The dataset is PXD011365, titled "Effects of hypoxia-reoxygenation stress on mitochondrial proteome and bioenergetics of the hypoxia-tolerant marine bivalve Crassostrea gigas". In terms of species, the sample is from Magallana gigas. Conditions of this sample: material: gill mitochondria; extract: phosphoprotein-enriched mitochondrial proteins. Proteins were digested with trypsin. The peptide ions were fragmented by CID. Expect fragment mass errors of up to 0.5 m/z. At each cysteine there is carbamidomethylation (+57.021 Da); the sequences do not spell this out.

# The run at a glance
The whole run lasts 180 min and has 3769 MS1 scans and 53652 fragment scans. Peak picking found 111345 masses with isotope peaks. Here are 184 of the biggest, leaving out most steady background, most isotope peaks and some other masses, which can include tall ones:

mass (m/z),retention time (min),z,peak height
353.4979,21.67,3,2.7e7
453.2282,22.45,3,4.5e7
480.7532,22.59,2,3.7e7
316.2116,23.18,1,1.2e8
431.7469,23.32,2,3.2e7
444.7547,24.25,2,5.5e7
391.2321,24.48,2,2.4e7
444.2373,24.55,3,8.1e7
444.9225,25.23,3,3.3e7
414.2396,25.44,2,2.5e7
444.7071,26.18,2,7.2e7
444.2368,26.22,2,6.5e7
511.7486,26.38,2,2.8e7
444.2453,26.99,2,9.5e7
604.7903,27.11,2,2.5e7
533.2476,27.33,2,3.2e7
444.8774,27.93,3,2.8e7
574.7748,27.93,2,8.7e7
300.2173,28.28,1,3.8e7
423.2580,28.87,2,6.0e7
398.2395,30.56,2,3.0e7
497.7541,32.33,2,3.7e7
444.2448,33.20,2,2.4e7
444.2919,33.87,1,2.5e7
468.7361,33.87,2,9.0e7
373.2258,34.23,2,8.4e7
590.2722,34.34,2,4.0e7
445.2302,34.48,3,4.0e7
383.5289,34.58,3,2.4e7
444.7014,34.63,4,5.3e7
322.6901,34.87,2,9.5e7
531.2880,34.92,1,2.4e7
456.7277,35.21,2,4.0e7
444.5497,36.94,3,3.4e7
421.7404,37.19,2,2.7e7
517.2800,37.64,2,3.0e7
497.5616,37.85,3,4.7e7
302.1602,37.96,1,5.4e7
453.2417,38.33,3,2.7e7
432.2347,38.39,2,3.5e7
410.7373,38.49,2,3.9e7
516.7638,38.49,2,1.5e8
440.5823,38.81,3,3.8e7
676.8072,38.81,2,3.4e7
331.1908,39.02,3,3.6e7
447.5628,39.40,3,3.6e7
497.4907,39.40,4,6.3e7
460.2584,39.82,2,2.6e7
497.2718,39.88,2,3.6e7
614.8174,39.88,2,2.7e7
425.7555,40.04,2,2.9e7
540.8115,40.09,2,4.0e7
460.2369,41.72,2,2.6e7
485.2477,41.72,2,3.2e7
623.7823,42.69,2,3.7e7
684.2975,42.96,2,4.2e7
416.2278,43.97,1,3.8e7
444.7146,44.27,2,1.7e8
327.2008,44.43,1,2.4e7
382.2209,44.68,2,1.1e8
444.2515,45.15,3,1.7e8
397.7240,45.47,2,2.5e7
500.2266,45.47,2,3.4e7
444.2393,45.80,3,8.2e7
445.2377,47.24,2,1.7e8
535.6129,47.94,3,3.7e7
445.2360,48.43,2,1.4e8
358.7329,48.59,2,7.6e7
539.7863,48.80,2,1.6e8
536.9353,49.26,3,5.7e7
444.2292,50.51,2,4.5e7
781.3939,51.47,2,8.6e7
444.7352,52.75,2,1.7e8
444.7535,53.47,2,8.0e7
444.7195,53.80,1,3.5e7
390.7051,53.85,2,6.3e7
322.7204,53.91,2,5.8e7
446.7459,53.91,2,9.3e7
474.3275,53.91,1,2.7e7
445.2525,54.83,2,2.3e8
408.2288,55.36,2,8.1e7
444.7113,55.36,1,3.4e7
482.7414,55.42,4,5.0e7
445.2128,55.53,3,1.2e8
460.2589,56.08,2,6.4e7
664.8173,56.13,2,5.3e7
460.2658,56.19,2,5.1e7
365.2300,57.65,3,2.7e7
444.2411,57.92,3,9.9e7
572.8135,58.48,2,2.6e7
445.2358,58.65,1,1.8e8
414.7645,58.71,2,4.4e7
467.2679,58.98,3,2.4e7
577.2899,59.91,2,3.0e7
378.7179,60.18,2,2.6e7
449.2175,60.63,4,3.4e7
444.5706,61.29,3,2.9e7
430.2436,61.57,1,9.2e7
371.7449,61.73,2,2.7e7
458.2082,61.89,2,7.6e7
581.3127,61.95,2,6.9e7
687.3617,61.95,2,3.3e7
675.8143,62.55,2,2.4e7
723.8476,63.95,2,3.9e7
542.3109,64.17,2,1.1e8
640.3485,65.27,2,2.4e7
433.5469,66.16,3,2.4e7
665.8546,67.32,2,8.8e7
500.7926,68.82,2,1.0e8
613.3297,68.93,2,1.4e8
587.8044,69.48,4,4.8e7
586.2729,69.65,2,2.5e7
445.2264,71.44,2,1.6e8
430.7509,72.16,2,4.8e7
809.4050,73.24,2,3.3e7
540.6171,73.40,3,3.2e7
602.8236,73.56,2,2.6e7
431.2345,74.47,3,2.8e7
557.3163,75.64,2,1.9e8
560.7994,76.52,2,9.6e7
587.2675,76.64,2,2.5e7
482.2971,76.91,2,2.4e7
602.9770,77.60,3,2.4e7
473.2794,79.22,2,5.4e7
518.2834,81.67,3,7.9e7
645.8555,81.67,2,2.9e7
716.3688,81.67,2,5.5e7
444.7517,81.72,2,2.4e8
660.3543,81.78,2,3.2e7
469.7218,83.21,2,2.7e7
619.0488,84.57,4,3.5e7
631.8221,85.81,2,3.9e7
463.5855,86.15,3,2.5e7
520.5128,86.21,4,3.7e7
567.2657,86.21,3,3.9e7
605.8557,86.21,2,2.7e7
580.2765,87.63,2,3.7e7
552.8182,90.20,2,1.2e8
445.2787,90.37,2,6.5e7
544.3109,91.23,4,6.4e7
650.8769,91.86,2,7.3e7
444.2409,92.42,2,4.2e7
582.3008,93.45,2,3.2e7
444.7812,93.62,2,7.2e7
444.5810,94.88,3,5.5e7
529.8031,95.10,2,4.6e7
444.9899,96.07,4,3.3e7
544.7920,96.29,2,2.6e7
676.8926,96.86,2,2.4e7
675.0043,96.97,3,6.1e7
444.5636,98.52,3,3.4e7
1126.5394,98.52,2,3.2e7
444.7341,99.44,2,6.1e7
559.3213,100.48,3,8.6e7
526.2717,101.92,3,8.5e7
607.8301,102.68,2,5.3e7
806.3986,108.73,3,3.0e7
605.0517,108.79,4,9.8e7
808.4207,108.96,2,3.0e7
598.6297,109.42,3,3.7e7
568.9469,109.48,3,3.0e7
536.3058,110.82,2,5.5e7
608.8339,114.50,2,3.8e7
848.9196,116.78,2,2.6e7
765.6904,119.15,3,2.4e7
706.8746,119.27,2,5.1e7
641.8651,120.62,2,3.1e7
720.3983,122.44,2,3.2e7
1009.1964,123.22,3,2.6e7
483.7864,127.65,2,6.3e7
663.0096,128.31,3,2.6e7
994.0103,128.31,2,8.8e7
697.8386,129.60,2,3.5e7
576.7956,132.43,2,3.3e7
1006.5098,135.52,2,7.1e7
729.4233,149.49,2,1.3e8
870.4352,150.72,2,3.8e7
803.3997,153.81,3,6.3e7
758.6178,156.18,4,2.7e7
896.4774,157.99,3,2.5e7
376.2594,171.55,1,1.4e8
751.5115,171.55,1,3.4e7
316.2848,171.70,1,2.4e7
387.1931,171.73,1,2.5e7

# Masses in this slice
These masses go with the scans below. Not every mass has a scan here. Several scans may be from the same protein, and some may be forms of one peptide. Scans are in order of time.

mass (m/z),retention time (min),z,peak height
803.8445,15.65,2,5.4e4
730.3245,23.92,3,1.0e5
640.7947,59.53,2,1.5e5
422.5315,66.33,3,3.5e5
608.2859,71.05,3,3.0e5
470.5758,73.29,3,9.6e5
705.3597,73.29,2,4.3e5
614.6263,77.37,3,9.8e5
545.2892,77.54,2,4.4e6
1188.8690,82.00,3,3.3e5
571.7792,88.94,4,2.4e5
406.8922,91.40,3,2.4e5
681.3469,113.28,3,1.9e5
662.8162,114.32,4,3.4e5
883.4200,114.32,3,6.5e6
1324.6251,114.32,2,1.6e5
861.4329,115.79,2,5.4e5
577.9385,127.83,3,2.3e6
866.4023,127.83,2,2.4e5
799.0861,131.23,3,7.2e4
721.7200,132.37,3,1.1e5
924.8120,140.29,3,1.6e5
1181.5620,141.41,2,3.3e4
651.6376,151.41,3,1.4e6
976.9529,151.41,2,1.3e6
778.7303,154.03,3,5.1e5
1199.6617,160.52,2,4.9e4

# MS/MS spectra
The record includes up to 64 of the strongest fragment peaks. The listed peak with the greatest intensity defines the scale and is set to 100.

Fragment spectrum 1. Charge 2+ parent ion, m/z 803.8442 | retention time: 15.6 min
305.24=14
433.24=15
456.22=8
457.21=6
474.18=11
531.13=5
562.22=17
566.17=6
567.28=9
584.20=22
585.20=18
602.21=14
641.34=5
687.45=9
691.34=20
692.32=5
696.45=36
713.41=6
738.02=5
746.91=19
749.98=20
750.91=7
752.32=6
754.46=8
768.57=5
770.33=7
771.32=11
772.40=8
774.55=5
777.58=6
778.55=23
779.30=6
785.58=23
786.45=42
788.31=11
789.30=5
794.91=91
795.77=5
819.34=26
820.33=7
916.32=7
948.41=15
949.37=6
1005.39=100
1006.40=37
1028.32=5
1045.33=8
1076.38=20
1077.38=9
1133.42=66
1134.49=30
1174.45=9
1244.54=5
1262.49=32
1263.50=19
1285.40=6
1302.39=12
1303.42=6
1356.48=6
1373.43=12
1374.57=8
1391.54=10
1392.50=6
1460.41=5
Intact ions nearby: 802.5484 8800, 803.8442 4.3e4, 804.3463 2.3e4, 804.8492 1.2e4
Peak identities:
m/z 305.24: y3 +ASK
m/z 433.24: y5 +GA
m/z 562.22: y6 +E
m/z 691.34: y7 +E
m/z 819.34: y8 +Q
m/z 948.41: y9 +E
m/z 1005.39: y10 +G
m/z 1076.38: y11 +A
m/z 1133.42: y12 +G
m/z 567.28: y12^2+
m/z 1262.49: y13 +E
m/z 1391.54: y14 +E
m/z 696.45: y14^2+
m/z 746.91: y15^2+ +T
m/z 474.18: b4
m/z 531.13: b5 +G
m/z 602.21: b6 +A
m/z 788.31: b8 +GE
m/z 916.32: b9 +Q
m/z 1045.33: b10 +E
m/z 1174.45: b11 +E
m/z 1302.39: b13 +GA
m/z 1373.43: b14 +A
m/z 1460.41: b15 +S
m/z 1244.54: y13-18
m/z 456.22: b4-18
m/z 584.20: b6-18
m/z 641.34: b7-18
m/z 770.33: b8-18
m/z 771.32: b8-17
m/z 1028.32: b10-17
m/z 1285.40: b13-17
m/z 1356.48: b14-17
m/z 794.91: p-18^2+
m/z 692.32: y7 iso1
m/z 789.30: b8 iso1
m/z 820.33: y8 iso1
m/z 949.37: y9 iso1
m/z 1006.40: y10 iso1
m/z 1077.38: y11 iso1
m/z 1134.49: y12 iso1
m/z 1263.50: y13 iso1
m/z 1303.42: b13 iso1
m/z 1374.57: b14 iso1
m/z 1392.50: y14 iso1
Peptide candidates:
- NTEEGAGEQEEGAASK, near certain
From: Uncharacterized protein (A0A8W8JSS1, Magallana gigas)

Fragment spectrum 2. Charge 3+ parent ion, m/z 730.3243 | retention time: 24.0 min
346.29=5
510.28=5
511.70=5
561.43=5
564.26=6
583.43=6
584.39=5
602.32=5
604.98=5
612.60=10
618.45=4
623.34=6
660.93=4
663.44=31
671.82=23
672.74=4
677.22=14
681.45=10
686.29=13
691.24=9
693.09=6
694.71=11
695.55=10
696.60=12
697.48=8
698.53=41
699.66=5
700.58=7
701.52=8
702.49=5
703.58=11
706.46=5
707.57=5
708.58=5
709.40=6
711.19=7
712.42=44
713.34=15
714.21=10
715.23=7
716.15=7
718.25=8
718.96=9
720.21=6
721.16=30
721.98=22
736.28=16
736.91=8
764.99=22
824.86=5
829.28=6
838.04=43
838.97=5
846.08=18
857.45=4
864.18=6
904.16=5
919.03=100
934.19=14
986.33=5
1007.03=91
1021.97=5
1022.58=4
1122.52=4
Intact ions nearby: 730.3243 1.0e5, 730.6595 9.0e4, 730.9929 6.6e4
Peak identities: none made
Peptide candidates: no confident match

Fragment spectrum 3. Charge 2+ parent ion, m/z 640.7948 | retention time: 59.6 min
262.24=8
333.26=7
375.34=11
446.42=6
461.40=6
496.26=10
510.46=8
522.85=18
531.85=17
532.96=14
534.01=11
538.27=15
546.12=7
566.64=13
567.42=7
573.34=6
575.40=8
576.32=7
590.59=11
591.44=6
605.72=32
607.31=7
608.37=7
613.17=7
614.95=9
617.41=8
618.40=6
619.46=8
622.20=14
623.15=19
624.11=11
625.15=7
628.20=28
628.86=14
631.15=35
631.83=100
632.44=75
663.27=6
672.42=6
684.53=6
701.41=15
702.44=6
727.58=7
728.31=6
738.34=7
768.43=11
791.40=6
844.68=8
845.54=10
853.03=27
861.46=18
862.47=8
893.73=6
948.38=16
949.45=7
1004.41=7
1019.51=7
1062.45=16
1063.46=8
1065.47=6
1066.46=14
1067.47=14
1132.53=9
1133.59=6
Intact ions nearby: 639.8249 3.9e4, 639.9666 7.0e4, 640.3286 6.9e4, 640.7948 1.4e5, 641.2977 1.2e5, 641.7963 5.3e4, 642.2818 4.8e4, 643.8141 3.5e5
Peak identities:
m/z 262.24: y2 +SR
m/z 375.34: y3 +I
m/z 538.27: y4 +Y
m/z 701.41: y5 +Y
m/z 861.46: y6 +C
m/z 948.38: y7 +S
m/z 1062.45: y8 +N
m/z 531.85: y8^2+
m/z 333.26: b3 +FAN
m/z 1019.51: b8
m/z 522.85: y8-18^2+
m/z 631.83: p-18^2+
m/z 702.44: y5 iso1
m/z 862.47: y6 iso1
m/z 949.45: y7 iso1
m/z 1063.46: y8 iso1
Peptide candidates:
- FANSCYYISR, very likely
From: C-type lectin domain family 4 member G (CGI_10018364, K1RMU1, Magallana gigas)

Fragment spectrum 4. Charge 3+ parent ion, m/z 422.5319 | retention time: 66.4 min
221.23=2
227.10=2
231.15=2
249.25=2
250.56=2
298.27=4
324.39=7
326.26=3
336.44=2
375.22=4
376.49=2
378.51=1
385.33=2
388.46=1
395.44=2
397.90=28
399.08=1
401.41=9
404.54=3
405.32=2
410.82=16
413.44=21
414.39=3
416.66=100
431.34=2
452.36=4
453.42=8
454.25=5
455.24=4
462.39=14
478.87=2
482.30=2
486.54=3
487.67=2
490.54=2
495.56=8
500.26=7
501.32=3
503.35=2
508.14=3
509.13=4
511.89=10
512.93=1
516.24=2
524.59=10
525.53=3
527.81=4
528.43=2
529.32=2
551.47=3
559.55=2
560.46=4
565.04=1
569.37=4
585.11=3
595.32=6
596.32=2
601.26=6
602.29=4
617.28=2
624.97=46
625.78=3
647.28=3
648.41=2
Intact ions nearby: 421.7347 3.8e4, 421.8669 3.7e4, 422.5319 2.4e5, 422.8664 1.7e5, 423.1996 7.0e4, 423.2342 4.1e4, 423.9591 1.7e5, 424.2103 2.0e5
Peak identities:
m/z 500.26: y4
m/z 647.28: y5 +F
m/z 397.90: y6^2+ +F
m/z 462.39: y7^2+ +E
m/z 511.89: y8^2+ +V
m/z 416.66: p-18^3+
m/z 501.32: y4 iso1
Peptide candidates:
- QDVEFFDTHK, near certain
From: Mitochondrial potassium channel ATP-binding subunit (CGI_10015190, K1PYF9, Magallana gigas)

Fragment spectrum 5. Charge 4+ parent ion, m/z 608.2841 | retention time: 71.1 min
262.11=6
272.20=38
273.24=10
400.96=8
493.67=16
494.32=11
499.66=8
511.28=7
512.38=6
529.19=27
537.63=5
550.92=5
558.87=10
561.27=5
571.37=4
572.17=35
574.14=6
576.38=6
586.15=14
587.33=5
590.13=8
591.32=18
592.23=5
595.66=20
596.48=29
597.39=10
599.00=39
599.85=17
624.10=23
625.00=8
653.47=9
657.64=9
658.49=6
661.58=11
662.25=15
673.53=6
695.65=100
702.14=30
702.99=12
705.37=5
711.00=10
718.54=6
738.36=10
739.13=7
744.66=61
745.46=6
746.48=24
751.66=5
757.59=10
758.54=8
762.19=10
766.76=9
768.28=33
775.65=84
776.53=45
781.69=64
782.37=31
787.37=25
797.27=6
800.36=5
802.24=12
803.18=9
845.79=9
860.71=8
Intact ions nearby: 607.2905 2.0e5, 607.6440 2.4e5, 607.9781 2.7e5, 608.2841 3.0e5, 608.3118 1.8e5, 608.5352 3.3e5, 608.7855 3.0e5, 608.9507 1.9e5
Peak identities: none made
Peptide candidates: none found

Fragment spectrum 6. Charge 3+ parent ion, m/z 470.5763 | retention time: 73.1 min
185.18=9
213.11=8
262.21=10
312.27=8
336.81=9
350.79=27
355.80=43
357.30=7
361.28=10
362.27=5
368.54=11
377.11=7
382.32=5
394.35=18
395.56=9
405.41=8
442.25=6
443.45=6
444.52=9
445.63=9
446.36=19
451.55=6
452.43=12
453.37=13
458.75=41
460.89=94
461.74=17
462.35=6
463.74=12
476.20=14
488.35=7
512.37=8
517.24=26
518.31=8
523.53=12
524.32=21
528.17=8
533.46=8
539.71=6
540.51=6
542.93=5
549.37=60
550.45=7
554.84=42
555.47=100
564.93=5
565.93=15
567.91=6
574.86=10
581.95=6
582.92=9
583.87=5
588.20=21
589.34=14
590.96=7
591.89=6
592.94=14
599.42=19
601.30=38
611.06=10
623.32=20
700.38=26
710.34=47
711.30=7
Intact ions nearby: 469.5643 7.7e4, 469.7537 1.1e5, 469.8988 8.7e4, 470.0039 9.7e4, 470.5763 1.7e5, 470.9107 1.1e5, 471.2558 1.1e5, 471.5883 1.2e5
Peak identities:
m/z 262.21: y2 +DK
m/z 377.11: y3 +D
m/z 476.20: y4 +V
m/z 623.32: y5 +F
m/z 312.27: y5^2+
m/z 710.34: y6 +S
m/z 355.80: y6^2+
m/z 405.41: y7^2+ +V
m/z 488.35: b4
m/z 601.30: b5 +L
m/z 700.38: b6 +V
m/z 350.79: b6^2+
m/z 394.35: b7^2+ +S
m/z 574.86: b10^2+ +FVD
m/z 458.75: b8-18^2+
m/z 565.93: b10-18^2+
m/z 517.24: b9^2+ or y9-18^2+
m/z 711.30: y6 iso1
Peptide candidates:
- KETELVSFVDDK, near certain
From: Thioredoxin domain-containing protein (A0A8W8I334, Magallana gigas)

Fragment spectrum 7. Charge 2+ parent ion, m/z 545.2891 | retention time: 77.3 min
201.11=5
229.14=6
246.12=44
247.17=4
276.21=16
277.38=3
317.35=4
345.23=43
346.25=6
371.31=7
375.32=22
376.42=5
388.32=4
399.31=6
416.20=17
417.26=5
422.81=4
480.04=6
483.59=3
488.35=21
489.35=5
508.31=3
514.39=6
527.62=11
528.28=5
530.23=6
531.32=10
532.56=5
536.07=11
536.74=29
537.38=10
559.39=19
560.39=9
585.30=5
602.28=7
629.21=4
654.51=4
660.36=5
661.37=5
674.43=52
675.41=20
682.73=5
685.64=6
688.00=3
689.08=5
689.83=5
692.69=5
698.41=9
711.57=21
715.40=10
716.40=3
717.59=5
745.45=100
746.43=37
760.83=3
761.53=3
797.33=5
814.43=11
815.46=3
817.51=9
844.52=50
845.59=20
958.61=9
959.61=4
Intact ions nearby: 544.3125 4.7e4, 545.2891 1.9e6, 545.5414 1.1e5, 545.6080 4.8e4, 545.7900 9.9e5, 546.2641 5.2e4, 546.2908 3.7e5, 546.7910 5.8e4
Peak identities:
m/z 276.21: y2 +TR
m/z 375.32: y3 +V
m/z 488.35: y4 +L
m/z 559.39: y5 +A
m/z 674.43: y6 +D
m/z 745.45: y7 +A
m/z 844.52: y8 +V
m/z 422.81: y8^2+
m/z 958.61: y9 +N
m/z 246.12: b2 +MN
m/z 345.23: b3 +V
m/z 416.20: b4 +A
m/z 531.32: b5 +D
m/z 602.28: b6 +A
m/z 715.40: b7 +L
m/z 814.43: b8 +V
m/z 229.14: b2-17
m/z 399.31: b4-17
m/z 585.30: b6-17
m/z 698.41: b7-17
m/z 797.33: b8-17
m/z 317.35: a3
m/z 388.32: a4
m/z 376.42: y3 iso1
m/z 417.26: b4 iso1
m/z 489.35: y4 iso1
m/z 560.39: y5 iso1
m/z 675.41: y6 iso1
m/z 716.40: b7 iso1
m/z 746.43: y7 iso1
m/z 815.46: b8 iso1
m/z 845.59: y8 iso1
m/z 959.61: y9 iso1
Peptide candidates:
- MNVADALVTR, near certain
From: cAMP-dependent protein kinase type II regulatory subunit (A0A8W8LJR9, Magallana gigas)

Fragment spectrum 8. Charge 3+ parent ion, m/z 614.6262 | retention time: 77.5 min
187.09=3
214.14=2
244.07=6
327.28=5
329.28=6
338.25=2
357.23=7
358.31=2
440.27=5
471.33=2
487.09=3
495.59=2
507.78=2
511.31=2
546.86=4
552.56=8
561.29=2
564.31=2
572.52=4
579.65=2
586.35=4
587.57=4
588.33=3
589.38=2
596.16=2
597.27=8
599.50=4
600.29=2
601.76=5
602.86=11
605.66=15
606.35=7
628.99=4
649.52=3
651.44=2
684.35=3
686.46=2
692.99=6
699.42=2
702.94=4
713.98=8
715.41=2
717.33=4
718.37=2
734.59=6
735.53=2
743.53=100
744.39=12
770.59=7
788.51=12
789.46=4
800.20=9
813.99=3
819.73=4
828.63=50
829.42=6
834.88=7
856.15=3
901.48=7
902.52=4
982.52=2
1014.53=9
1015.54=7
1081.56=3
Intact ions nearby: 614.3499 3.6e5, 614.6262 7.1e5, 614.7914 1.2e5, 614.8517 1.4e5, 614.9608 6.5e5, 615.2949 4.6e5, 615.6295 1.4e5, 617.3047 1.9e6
Peak identities:
m/z 471.33: y4
m/z 699.42: y6 +ID
m/z 564.31: y9^2+ +HQY
m/z 692.99: y11^2+ +QE
m/z 743.53: y12^2+ +T
m/z 800.20: y13^2+ +I
m/z 828.63: y14^2+ +G
m/z 187.09: b2 +DA
m/z 244.07: b3 +G
m/z 357.23: b4 +I
m/z 715.41: b7 +TQE
m/z 686.46: b12^2+
m/z 440.27: b5-18
Peptide candidates:
- DAGITQEHQYIDLHTT, near certain
From: Uncharacterized protein (A0A8W8K383, Magallana gigas)

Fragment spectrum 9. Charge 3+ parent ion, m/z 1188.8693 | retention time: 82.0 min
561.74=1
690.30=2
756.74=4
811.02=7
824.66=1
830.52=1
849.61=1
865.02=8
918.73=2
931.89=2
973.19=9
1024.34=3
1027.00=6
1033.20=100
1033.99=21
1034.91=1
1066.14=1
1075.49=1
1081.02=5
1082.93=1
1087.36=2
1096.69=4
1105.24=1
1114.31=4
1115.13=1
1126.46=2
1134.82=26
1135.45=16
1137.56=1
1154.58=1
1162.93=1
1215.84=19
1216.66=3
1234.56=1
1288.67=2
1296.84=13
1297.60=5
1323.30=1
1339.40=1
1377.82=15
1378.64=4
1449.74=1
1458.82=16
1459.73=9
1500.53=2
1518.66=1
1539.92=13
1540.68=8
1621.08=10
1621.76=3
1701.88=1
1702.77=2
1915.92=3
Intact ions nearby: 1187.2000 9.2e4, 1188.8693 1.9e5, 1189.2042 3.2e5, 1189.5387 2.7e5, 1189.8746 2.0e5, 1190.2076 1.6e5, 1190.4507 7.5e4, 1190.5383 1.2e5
Peak identities: none made
Peptide candidates: no confident match

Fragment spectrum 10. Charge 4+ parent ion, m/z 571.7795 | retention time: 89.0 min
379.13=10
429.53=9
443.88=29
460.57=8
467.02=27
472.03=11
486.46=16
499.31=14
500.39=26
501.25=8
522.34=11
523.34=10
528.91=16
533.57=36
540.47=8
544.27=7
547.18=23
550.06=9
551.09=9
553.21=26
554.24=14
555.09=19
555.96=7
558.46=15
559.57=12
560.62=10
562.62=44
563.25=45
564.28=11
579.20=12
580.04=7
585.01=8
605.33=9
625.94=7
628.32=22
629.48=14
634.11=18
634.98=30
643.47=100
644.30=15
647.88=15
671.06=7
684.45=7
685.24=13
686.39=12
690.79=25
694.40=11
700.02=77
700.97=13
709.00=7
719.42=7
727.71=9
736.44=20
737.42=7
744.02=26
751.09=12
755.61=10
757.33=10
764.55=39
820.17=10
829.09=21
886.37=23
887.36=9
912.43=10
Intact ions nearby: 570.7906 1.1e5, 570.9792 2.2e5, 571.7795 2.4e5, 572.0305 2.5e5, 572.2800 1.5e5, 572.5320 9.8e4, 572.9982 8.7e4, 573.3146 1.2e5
Peak identities:
m/z 605.33: y5
m/z 579.20: y9^2+
m/z 643.47: y10^2+ +Q
m/z 700.02: y11^2+ +I
m/z 764.55: y12^2+ +E
m/z 829.09: y13^2+ +E
m/z 719.42: y17^3+
m/z 499.31: b4
m/z 628.32: b5 +E
m/z 757.33: b6 +E
m/z 886.37: b7 +E
m/z 443.88: b7^2+
m/z 500.39: b8^2+ +I
m/z 887.36: b7 iso1
Peptide candidates:
- KQELEEEIQTHQWGRPEF, near certain
From: Mitochondrial potassium channel ATP-binding subunit (CGI_10015190, K1PYF9, Magallana gigas)

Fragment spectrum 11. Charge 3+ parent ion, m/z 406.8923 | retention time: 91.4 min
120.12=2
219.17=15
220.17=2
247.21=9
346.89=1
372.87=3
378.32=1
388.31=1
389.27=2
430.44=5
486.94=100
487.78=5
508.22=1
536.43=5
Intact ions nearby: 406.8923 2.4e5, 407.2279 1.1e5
Peak identities:
m/z 372.87: y6^2+
m/z 430.44: y7^2+ +D
m/z 486.94: y8^2+ +I
m/z 536.43: y9^2+ +V
m/z 247.21: b2 +FV
m/z 219.17: a2
Peptide candidates:
- FVIDVYHGIR, very likely
From: Cat eye syndrome critical region protein 5 (CGI_10027078, K1RR36, Magallana gigas)

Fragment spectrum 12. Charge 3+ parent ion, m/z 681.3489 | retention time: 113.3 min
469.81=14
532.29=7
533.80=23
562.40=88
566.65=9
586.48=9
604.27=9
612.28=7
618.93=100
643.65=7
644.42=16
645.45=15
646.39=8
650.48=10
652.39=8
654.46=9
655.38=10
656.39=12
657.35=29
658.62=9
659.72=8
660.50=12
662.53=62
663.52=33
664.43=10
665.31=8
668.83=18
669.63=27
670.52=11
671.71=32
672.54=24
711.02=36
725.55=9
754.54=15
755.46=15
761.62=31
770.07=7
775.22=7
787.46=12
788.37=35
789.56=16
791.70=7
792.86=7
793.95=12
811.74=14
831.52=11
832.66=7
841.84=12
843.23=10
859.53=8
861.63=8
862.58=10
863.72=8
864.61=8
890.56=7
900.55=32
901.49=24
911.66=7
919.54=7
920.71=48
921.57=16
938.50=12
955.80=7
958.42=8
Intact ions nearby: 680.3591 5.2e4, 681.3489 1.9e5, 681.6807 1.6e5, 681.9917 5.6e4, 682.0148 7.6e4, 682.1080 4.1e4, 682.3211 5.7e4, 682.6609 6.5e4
Peak identities:
m/z 938.50: y7
m/z 533.80: y8^2+ +K
m/z 562.40: y9^2+ +G
m/z 618.93: y10^2+ +I
m/z 711.02: y12^2+ +AL
m/z 761.62: y13^2+ +T
m/z 843.23: y14^2+ +Y
m/z 900.55: y15^2+ +D
m/z 919.54: b8
m/z 604.27: b5-18
m/z 788.37: b7-18
m/z 789.56: b7-18 iso1
Peptide candidates:
- ELDYTALIGKPCEITYR, near certain
From: Cat eye syndrome critical region protein 5 (CGI_10027078, K1RR36, Magallana gigas)

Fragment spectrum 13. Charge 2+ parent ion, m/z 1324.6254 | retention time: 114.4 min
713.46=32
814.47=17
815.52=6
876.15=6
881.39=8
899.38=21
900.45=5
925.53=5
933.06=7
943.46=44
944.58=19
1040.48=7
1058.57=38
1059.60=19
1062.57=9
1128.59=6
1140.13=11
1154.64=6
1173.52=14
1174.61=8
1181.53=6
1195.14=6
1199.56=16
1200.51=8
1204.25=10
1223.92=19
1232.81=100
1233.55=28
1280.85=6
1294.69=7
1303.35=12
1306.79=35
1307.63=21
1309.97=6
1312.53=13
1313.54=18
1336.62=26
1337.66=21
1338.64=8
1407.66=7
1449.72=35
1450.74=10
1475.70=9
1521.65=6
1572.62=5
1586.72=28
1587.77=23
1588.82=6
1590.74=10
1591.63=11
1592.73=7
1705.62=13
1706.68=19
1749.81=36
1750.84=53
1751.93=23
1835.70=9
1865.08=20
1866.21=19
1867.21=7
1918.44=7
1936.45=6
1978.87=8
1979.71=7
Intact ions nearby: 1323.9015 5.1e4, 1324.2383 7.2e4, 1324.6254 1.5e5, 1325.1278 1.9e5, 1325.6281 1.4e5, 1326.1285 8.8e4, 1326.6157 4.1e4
Peak identities:
m/z 713.46: y6
m/z 814.47: y7 +T
m/z 943.46: y8 +E
m/z 1058.57: y9 +D
m/z 1173.52: y10 +D
m/z 1336.62: y11 +Y
m/z 1449.72: y12 +L
m/z 1586.72: y13 +H
m/z 1749.81: y14 +Y
m/z 933.06: y15^2+ +D
m/z 1204.25: y20^2+
m/z 1232.81: y21^2+ +G
m/z 899.38: b9
m/z 1062.57: b10 +Y
m/z 1199.56: b11 +H
m/z 1312.53: b12 +L
m/z 1475.70: b13 +Y
m/z 1590.74: b14 +D
m/z 1705.62: b15 +D
m/z 925.53: y8-18
m/z 1040.48: y9-18
m/z 1195.14: y20-18^2+
m/z 881.39: b9-18
m/z 1181.53: b11-18
m/z 1294.69: b12-18
m/z 1572.62: b14-18
m/z 815.52: y7 iso1
m/z 900.45: b9 iso1
m/z 944.58: y8 iso1
m/z 1059.60: y9 iso1
m/z 1174.61: y10 iso1
m/z 1200.51: b11 iso1
m/z 1337.66: y11 iso1
m/z 1450.74: y12 iso1
m/z 1587.77: y13 iso1
m/z 1591.63: b14 iso1
Peptide candidates:
- SPGETQALDYHLYDDETPLSQLR, near certain
From: Uncharacterized protein (A0A8W8K383, Magallana gigas)

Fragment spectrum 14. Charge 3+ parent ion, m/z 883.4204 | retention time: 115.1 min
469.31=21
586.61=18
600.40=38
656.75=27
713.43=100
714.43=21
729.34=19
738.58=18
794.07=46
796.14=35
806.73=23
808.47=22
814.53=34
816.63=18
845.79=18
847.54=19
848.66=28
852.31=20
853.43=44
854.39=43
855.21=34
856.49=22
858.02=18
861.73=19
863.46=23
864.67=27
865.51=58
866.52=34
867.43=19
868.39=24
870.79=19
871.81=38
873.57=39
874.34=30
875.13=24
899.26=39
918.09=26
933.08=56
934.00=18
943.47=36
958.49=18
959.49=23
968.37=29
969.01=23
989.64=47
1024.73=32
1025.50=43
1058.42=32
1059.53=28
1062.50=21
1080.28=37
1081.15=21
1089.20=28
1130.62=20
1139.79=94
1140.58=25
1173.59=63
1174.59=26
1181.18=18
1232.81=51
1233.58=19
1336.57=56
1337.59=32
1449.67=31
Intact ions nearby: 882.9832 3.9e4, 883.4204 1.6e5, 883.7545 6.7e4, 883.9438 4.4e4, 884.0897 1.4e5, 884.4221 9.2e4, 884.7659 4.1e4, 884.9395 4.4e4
Same neutral mass as scan 13, in a different charge state. Shared peaks include scan 13's y7, y8, y9, y10, y11, y12, y15^2+ and y21^2+.
Peak identities:
m/z 713.43: y6
m/z 814.53: y7 +T
m/z 943.47: y8 +E
m/z 1058.42: y9 +D
m/z 1173.59: y10 +D
m/z 1336.57: y11 +Y
m/z 1449.67: y12 +L
m/z 794.07: y13^2+ +H
m/z 933.08: y15^2+ +DY
m/z 989.64: y16^2+ +L
m/z 1025.50: y17^2+ +A
m/z 1089.20: y18^2+ +Q
m/z 1139.79: y19^2+ +T
m/z 1232.81: y21^2+ +GE
m/z 899.26: b9
m/z 1062.50: b10 +Y
m/z 656.75: b12^2+ +HL
m/z 738.58: b13^2+ +Y
m/z 796.14: b14^2+ +D
m/z 853.43: b15^2+ +D
m/z 918.09: b16^2+ +E
m/z 968.37: b17^2+ +T
m/z 1181.18: b21^2+
m/z 1130.62: y19-18^2+
m/z 729.34: b13-18^2+
m/z 959.49: b17-18^2+
m/z 600.40: b11^2+ or b6
m/z 714.43: y6 iso1
m/z 1174.59: y10 iso1
m/z 1337.59: y11 iso1
Peptide candidates:
- SPGETQALDYHLYDDETPLSQLR, near certain
From: Uncharacterized protein (A0A8W8K383, Magallana gigas)

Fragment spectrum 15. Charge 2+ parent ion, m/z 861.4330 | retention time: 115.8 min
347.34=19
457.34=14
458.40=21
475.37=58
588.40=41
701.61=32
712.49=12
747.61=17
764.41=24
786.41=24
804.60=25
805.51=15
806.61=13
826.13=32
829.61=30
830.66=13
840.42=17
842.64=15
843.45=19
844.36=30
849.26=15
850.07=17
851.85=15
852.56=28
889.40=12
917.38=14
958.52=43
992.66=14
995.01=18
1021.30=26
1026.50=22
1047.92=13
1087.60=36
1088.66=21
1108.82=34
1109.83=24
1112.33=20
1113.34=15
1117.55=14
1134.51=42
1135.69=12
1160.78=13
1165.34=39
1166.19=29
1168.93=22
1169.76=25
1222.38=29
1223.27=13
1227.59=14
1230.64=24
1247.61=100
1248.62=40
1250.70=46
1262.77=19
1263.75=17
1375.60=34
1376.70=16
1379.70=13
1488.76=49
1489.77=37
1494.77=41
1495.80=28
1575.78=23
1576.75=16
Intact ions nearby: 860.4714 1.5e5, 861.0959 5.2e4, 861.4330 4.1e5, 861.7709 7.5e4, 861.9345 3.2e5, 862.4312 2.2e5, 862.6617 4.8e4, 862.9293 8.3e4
Peak identities:
m/z 347.34: y3 +ISK
m/z 475.37: y4 +Q
m/z 588.40: y5 +I
m/z 701.61: y6 +L
m/z 829.61: y7 +Q
m/z 958.52: y8 +E
m/z 1087.60: y9 +E
m/z 1250.70: y10 +Y
m/z 1379.70: y11 +E
m/z 1494.77: y12 +D
m/z 804.60: y13^2+ +I
m/z 764.41: b6
m/z 1021.30: b8 +EQ
m/z 1134.51: b9 +L
m/z 1247.61: b10 +I
m/z 1375.60: b11 +Q
m/z 1488.76: b12 +I
m/z 1575.78: b13 +S
m/z 457.34: y4-18
m/z 1117.55: b9-17
m/z 1230.64: b10-17
m/z 852.56: p-18^2+
m/z 830.66: y7 iso1
m/z 1088.66: y9 iso1
m/z 1135.69: b9 iso1
m/z 1248.62: b10 iso1
m/z 1376.70: b11 iso1
m/z 1489.77: b12 iso1
m/z 1495.80: y12 iso1
m/z 1576.75: b13 iso1
Peptide candidates:
- NIDEYEEQLIQISK, near certain
From: a variant or close relative of cAMP-dependent protein kinase type II regulatory subunit (A0A8W8LJR9, Magallana gigas)

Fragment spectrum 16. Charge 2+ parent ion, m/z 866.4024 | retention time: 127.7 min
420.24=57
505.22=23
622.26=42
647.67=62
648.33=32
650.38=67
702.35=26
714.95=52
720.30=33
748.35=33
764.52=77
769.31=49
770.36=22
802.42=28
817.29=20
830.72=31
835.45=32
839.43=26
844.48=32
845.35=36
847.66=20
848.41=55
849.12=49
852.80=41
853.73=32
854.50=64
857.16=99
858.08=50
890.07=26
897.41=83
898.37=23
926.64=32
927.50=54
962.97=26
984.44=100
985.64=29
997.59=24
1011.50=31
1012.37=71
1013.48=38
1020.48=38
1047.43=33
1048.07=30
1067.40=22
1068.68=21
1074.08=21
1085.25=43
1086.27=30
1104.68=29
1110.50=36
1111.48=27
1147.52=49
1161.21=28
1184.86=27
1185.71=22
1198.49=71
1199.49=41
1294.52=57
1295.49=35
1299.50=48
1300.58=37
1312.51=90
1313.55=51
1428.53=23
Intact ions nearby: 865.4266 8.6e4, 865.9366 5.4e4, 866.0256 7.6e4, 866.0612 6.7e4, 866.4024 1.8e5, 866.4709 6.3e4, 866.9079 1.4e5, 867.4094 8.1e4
Peak identities:
m/z 420.24: y3 +WSK
m/z 622.26: y5 +SD
m/z 769.31: y6 +F
m/z 897.41: y7 +K
m/z 1012.37: y8 +D
m/z 1198.49: y9 +W
m/z 1299.50: y10 +T
m/z 650.38: y10^2+
m/z 1428.53: y11 +E
m/z 714.95: y11^2+
m/z 764.52: y12^2+ +V
m/z 720.30: b6
m/z 835.45: b7 +D
m/z 1110.50: b9 +KF
m/z 1312.51: b11 +SD
m/z 702.35: b6-18
m/z 817.29: b7-18
m/z 1294.52: b11-18
m/z 857.16: p-18^2+
m/z 770.36: y6 iso1
m/z 898.37: y7 iso1
m/z 1013.48: y8 iso1
m/z 1111.48: b9 iso1
m/z 1199.49: y9 iso1
m/z 1295.49: b11-18 iso1
m/z 1300.58: y10 iso1
m/z 1313.55: b11 iso1
Peptide candidates:
- GFVETWDKFSDWSK, near certain
From: Thioredoxin domain-containing protein (A0A8W8I334, Magallana gigas)

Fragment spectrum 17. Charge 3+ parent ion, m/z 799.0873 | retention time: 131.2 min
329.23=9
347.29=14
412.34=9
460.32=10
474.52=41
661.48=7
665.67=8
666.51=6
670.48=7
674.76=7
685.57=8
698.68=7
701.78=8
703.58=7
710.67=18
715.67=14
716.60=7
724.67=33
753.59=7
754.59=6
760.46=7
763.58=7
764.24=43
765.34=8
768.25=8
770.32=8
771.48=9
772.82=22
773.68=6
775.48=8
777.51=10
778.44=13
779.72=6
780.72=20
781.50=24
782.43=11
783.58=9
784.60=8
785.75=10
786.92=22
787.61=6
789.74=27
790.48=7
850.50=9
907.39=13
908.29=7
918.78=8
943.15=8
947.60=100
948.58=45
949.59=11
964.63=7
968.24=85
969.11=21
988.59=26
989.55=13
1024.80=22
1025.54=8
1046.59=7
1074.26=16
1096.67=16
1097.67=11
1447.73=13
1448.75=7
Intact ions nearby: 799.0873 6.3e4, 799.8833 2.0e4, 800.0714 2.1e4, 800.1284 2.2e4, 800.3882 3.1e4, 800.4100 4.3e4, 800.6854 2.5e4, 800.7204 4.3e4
Peak identities:
m/z 703.58: y6
m/z 850.50: y7 +F
m/z 947.60: y8 +P
m/z 474.52: y8^2+
m/z 1046.59: y9 +V
m/z 698.68: y12^2+ +DSF
m/z 968.24: y17^2+
m/z 1074.26: y19^2+ +VL
m/z 460.32: b4
m/z 670.48: b6 +PL
m/z 674.76: b12^2+
m/z 1447.73: b13 +V
m/z 724.67: b13^2+
m/z 772.82: b14^2+ +P
m/z 685.57: y6-18
m/z 753.59: y13-18^2+
m/z 1096.67: b10-18
m/z 715.67: b13-18^2+
m/z 764.24: b14-18^2+
m/z 329.23: y3-18 or b3-18
m/z 347.29: y3 or b3
m/z 1024.80: y18^2+ or b18^2+
m/z 948.58: y8 iso1
m/z 1097.67: b10-18 iso1
m/z 1448.75: b13 iso1
Peptide candidates:
- CSVLPLSNKDSFVPFVQELSK via the M+1 peak, near certain
From: Glycine--tRNA ligase (CGI_10008716, K1QQB3, Magallana gigas)

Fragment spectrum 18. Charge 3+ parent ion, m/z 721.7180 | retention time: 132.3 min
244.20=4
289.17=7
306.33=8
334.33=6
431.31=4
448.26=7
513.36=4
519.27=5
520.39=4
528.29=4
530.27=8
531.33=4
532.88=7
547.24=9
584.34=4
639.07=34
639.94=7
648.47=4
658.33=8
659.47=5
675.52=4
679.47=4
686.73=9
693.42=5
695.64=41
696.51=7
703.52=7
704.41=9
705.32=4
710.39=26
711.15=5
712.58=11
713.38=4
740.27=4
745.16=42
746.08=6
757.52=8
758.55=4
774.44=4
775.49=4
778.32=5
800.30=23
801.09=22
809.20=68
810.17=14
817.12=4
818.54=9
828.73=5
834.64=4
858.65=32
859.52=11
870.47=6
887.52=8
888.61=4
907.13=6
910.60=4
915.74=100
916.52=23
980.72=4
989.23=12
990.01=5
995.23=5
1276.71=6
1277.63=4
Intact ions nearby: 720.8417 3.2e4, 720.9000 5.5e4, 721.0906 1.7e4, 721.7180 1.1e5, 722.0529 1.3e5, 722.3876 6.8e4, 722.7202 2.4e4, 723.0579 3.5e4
Peak identities:
m/z 513.36: y5
m/z 584.34: y6 +A
m/z 834.64: y8 +IH
m/z 532.88: y10^2+ +MV
m/z 1276.71: y12 +PD
m/z 639.07: y12^2+
m/z 695.64: y13^2+ +L
m/z 745.16: y14^2+ +V
m/z 809.20: y15^2+ +Q
m/z 858.65: y16^2+ +V
m/z 915.74: y17^2+ +N
m/z 989.23: y18^2+ +F
m/z 334.33: b2 +WF
m/z 448.26: b3 +N
m/z 547.24: b4 +V
m/z 675.52: b5 +Q
m/z 774.44: b6 +V
m/z 887.52: b7 +L
m/z 703.52: y7-18
m/z 704.41: y7-17
m/z 530.27: b4-17
m/z 658.33: b5-17
m/z 870.47: b7-17
m/z 686.73: y13-18^2+ or y13-17^2+
m/z 800.30: y15-18^2+ or y15-17^2+
m/z 705.32: y7-17 iso1
m/z 888.61: b7 iso1
m/z 1277.63: y12 iso1
Peptide candidates:
- WFNVQVLPDMVIHAPTPAK, near certain
From: Cat eye syndrome critical region protein 5 (CGI_10027078, K1RR36, Magallana gigas)

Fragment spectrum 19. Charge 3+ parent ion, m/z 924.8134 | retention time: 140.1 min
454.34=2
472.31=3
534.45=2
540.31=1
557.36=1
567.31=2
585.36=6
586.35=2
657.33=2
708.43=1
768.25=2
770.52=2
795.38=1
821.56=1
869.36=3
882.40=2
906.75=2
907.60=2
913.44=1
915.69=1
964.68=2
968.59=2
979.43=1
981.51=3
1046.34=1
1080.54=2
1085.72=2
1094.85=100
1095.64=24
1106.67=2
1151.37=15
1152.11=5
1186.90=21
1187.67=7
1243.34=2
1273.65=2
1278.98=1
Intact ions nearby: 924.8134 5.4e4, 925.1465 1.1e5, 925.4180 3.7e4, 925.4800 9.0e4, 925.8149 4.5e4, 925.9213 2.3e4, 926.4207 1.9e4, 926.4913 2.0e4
Peak identities:
m/z 1094.85: y20^2+
m/z 1151.37: y21^2+ +I
m/z 1186.90: y22^2+ +A
m/z 472.31: b5
m/z 585.36: b6 +I
m/z 567.31: b6-18
m/z 586.35: b6 iso1
Peptide candidates:
- TDAIAIPYGVTIDFDSLNAPHTATLR, very likely
From: Glycine--tRNA ligase (CGI_10008716, K1QQB3, Magallana gigas)

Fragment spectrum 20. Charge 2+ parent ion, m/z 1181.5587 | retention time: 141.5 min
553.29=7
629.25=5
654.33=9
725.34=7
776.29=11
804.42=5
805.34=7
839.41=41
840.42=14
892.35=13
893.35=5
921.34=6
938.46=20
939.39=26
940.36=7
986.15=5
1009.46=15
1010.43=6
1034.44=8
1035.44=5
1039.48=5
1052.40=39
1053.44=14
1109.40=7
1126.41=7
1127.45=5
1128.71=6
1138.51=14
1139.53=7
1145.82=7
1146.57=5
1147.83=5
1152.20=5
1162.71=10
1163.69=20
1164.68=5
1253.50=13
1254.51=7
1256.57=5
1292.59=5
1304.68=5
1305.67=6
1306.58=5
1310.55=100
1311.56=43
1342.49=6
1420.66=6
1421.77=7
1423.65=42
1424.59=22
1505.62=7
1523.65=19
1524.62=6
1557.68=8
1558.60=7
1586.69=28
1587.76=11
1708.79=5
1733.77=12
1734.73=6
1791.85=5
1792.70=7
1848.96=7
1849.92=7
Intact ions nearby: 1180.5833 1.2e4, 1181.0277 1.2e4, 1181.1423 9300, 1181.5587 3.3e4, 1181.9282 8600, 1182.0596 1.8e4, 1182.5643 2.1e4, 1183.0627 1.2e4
Peak identities:
m/z 553.29: y5
m/z 654.33: y6 +T
m/z 725.34: y7 +A
m/z 839.41: y8 +N
m/z 938.46: y9 +V
m/z 1009.46: y10 +A
m/z 1138.51: y11 +E
m/z 1253.50: y12 +D
m/z 1310.55: y13 +G
m/z 1423.65: y14 +I
m/z 1586.69: y15 +Y
m/z 1733.77: y16 +F
m/z 629.25: b6
m/z 776.29: b7 +F
m/z 939.39: b8 +Y
m/z 1052.40: b9 +I
m/z 1109.40: b10 +G
m/z 1424.59: b13 +DEA
m/z 1523.65: b14 +V
m/z 1708.79: b16 +NA
m/z 1292.59: y13-18
m/z 921.34: b8-18
m/z 1034.44: b9-18
m/z 1505.62: b14-18
m/z 1791.85: b17-18
m/z 1792.70: b17-17
m/z 840.42: y8 iso1
m/z 940.36: b8 iso1
m/z 1010.43: y10 iso1
m/z 1053.44: b9 iso1
m/z 1139.53: y11 iso1
m/z 1254.51: y12 iso1
m/z 1311.56: y13 iso1
m/z 1524.62: b14 iso1
m/z 1587.76: y15 iso1
m/z 1734.73: y16 iso1
Peptide candidates:
- GVEDLDFYIGDEAVNATGYSVK, near certain
From: Actin-related protein 3 (CGI_10019489, K1QLZ1, Magallana gigas)

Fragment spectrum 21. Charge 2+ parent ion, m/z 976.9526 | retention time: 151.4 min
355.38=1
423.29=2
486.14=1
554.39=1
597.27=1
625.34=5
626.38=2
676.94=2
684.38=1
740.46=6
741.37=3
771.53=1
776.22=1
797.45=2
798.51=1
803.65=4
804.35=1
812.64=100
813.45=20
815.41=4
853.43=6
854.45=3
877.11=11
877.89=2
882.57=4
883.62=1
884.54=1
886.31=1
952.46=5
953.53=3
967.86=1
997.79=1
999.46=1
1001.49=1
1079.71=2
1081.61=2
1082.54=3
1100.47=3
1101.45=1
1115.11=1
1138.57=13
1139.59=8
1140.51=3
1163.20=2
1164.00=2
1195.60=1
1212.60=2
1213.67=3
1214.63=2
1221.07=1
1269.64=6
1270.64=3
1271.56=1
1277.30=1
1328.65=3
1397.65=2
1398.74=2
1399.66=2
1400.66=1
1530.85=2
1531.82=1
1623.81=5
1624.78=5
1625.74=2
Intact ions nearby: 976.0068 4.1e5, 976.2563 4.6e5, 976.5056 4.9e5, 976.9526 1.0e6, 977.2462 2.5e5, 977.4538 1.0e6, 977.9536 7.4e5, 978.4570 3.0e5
Peak identities:
m/z 423.29: y3 +FEK
m/z 625.34: y5 +AM
m/z 740.46: y6 +D
m/z 853.43: y7 +L
m/z 952.46: y8 +V
m/z 1081.61: y9 +E
m/z 1138.57: y10 +G
m/z 1269.64: y11 +M
m/z 1623.81: y14 +PEQ
m/z 812.64: y14^2+
m/z 877.11: y15^2+ +E
m/z 815.41: b7
m/z 1001.49: b9 +GE
m/z 1100.47: b10 +V
m/z 1213.67: b11 +L
m/z 1328.65: b12 +D
m/z 1399.66: b13 +A
m/z 1082.54: b10-18
m/z 626.38: y5 iso1
m/z 741.37: y6 iso1
m/z 953.53: y8 iso1
m/z 1101.45: b10 iso1
m/z 1139.59: y10 iso1
m/z 1214.63: b11 iso1
m/z 1270.64: y11 iso1
m/z 1400.66: b13 iso1
m/z 1624.78: y14 iso1
Peptide candidates:
- SLEPEQMGEVLDAMFEK, near certain
From: cAMP-dependent protein kinase type II regulatory subunit (A0A8W8LJR9, Magallana gigas)

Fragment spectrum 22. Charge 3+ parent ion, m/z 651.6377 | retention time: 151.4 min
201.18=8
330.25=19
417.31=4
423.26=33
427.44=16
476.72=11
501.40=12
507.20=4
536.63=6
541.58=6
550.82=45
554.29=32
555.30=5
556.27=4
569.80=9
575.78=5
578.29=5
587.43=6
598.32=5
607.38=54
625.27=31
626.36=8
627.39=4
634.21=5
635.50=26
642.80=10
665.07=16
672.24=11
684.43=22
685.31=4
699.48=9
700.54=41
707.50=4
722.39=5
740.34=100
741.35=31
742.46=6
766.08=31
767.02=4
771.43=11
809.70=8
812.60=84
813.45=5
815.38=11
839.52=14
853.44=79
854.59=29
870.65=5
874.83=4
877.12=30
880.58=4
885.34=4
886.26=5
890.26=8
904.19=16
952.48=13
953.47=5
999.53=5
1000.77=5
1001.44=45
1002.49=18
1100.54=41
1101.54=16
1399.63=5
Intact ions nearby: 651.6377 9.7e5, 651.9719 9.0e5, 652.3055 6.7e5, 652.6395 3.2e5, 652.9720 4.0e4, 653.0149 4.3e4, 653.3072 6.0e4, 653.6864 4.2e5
Same neutral mass as scan 21, in a different charge state and at about the same time. The peaks in common include scan 21's b13, y3, y5, y6, y7, y8, y14^2+ and y15^2+.
Peak identities:
m/z 423.26: y3 +FEK
m/z 554.29: y4 +M
m/z 625.27: y5 +A
m/z 740.34: y6 +D
m/z 853.44: y7 +L
m/z 952.48: y8 +V
m/z 476.72: y8^2+
m/z 569.80: y10^2+ +GE
m/z 635.50: y11^2+ +M
m/z 699.48: y12^2+ +Q
m/z 812.60: y14^2+ +PE
m/z 877.12: y15^2+ +E
m/z 201.18: b2 +SL
m/z 330.25: b3 +E
m/z 684.43: b6 +PEQ
m/z 815.38: b7 +M
m/z 1001.44: b9 +GE
m/z 501.40: b9^2+
m/z 1100.54: b10 +V
m/z 550.82: b10^2+
m/z 607.38: b11^2+ +L
m/z 665.07: b12^2+ +D
m/z 1399.63: b13 +A
m/z 700.54: b13^2+
m/z 766.08: b14^2+ +M
m/z 839.52: b15^2+ +F
m/z 904.19: b16^2+ +E
m/z 722.39: y6-18
m/z 598.32: b11-18^2+
m/z 427.44: y7^2+ or b4
m/z 555.30: y4 iso1
m/z 685.31: b6 iso1
m/z 741.35: y6 iso1
m/z 854.59: y7 iso1
m/z 953.47: y8 iso1
m/z 1002.49: b9 iso1
m/z 1101.54: b10 iso1
Peptide candidates:
- SLEPEQMGEVLDAMFEK, near certain
From: cAMP-dependent protein kinase type II regulatory subunit (A0A8W8LJR9, Magallana gigas)

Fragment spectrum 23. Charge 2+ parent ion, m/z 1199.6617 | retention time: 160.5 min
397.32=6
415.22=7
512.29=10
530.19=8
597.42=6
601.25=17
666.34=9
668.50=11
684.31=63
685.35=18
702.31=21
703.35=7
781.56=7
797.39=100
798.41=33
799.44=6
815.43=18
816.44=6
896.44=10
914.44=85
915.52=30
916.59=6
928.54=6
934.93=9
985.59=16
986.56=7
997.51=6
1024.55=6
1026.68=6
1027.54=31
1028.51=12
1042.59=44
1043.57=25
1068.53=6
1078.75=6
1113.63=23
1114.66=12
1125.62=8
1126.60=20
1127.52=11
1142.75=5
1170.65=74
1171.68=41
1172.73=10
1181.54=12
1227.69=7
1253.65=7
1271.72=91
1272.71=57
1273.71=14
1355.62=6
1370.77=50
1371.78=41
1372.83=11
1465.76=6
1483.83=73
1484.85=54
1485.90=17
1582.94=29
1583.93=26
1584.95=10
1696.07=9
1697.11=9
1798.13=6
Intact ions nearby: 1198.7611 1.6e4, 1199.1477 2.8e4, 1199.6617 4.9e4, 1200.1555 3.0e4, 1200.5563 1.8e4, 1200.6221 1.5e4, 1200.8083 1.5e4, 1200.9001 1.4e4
Peak identities: none made
Peptide candidates: unknown

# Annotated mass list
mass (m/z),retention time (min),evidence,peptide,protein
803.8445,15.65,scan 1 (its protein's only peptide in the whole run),NTEEGAGEQEEGAASK,Uncharacterized protein (A0A8W8JSS1) (rests on one peptide)
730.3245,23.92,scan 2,unassigned,-
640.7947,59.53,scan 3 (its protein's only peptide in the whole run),FANSCYYISR,C-type lectin domain family 4 member G (K1RMU1) (rests on one peptide)
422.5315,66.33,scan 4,QDVEFFDTHK,Mitochondrial potassium channel ATP-binding subunit (K1PYF9)
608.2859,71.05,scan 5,unassigned,-
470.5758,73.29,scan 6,KETELVSFVDDK,Thioredoxin domain-containing protein (A0A8W8I334)
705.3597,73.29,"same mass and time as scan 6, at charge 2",KETELVSFVDDK,Thioredoxin domain-containing protein (A0A8W8I334)
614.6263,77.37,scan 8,DAGITQEHQYIDLHTT,Uncharacterized protein (A0A8W8K383)
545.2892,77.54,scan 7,MNVADALVTR,cAMP-dependent protein kinase type II regulatory subunit (A0A8W8LJR9)
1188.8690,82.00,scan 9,unassigned,-
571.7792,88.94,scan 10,KQELEEEIQTHQWGRPEF,Mitochondrial potassium channel ATP-binding subunit (K1PYF9)
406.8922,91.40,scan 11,FVIDVYHGIR,Cat eye syndrome critical region protein 5 (K1RR36)
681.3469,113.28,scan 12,ELDYTALIGKPCEITYR,Cat eye syndrome critical region protein 5 (K1RR36)
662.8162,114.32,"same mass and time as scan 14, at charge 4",SPGETQALDYHLYDDETPLSQLR,Uncharacterized protein (A0A8W8K383)
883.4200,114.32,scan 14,SPGETQALDYHLYDDETPLSQLR,Uncharacterized protein (A0A8W8K383)
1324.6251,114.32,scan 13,SPGETQALDYHLYDDETPLSQLR,Uncharacterized protein (A0A8W8K383)
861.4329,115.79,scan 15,NIDEYEEQLIQISK,a variant or close relative of cAMP-dependent protein kinase type II regulatory subunit (A0A8W8LJR9)
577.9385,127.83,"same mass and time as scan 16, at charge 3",GFVETWDKFSDWSK,Thioredoxin domain-containing protein (A0A8W8I334)
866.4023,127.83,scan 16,GFVETWDKFSDWSK,Thioredoxin domain-containing protein (A0A8W8I334)
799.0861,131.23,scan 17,CSVLPLSNKDSFVPFVQELSK via the M+1 peak,Glycine--tRNA ligase (K1QQB3)
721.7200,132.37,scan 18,WFNVQVLPDMVIHAPTPAK,Cat eye syndrome critical region protein 5 (K1RR36)
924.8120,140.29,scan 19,TDAIAIPYGVTIDFDSLNAPHTATLR,Glycine--tRNA ligase (K1QQB3)
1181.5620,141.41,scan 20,GVEDLDFYIGDEAVNATGYSVK,Actin-related protein 3 (K1QLZ1)
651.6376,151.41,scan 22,SLEPEQMGEVLDAMFEK,cAMP-dependent protein kinase type II regulatory subunit (A0A8W8LJR9)
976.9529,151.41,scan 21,SLEPEQMGEVLDAMFEK,cAMP-dependent protein kinase type II regulatory subunit (A0A8W8LJR9)
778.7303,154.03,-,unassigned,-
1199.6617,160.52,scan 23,unassigned,-

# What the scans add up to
- Scans 4 and 10: 2 peptides of Mitochondrial potassium channel ATP-binding subunit (CGI_10015190, K1PYF9, Magallana gigas). These scans cover residues 212-221 and 683-700 of its 700 residues.
- Scans 6 and 16: 2 peptides of Thioredoxin domain-containing protein (A0A8W8I334, Magallana gigas). These scans cover residues 51-64 and 145-156 of its 294 residues.
- Scans 7, 15, 21 and 22: 3 peptides of cAMP-dependent protein kinase type II regulatory subunit (A0A8W8LJR9, Magallana gigas) or of its close relatives.
- Scans 8, 13 and 14: 2 peptides of Uncharacterized protein (A0A8W8K383, Magallana gigas). These scans cover residues 71-93 and 231-246 of its 248 residues.
- Scans 11, 12 and 18: 3 peptides of Cat eye syndrome critical region protein 5 (CGI_10027078, K1RR36, Magallana gigas). These scans cover residues 99-117, 267-283 and 404-413 of its 425 residues.
- Scans 17 and 19: 2 peptides of Glycine--tRNA ligase (CGI_10008716, K1QQB3, Magallana gigas). These scans cover residues 569-589 and 614-639 of its 748 residues.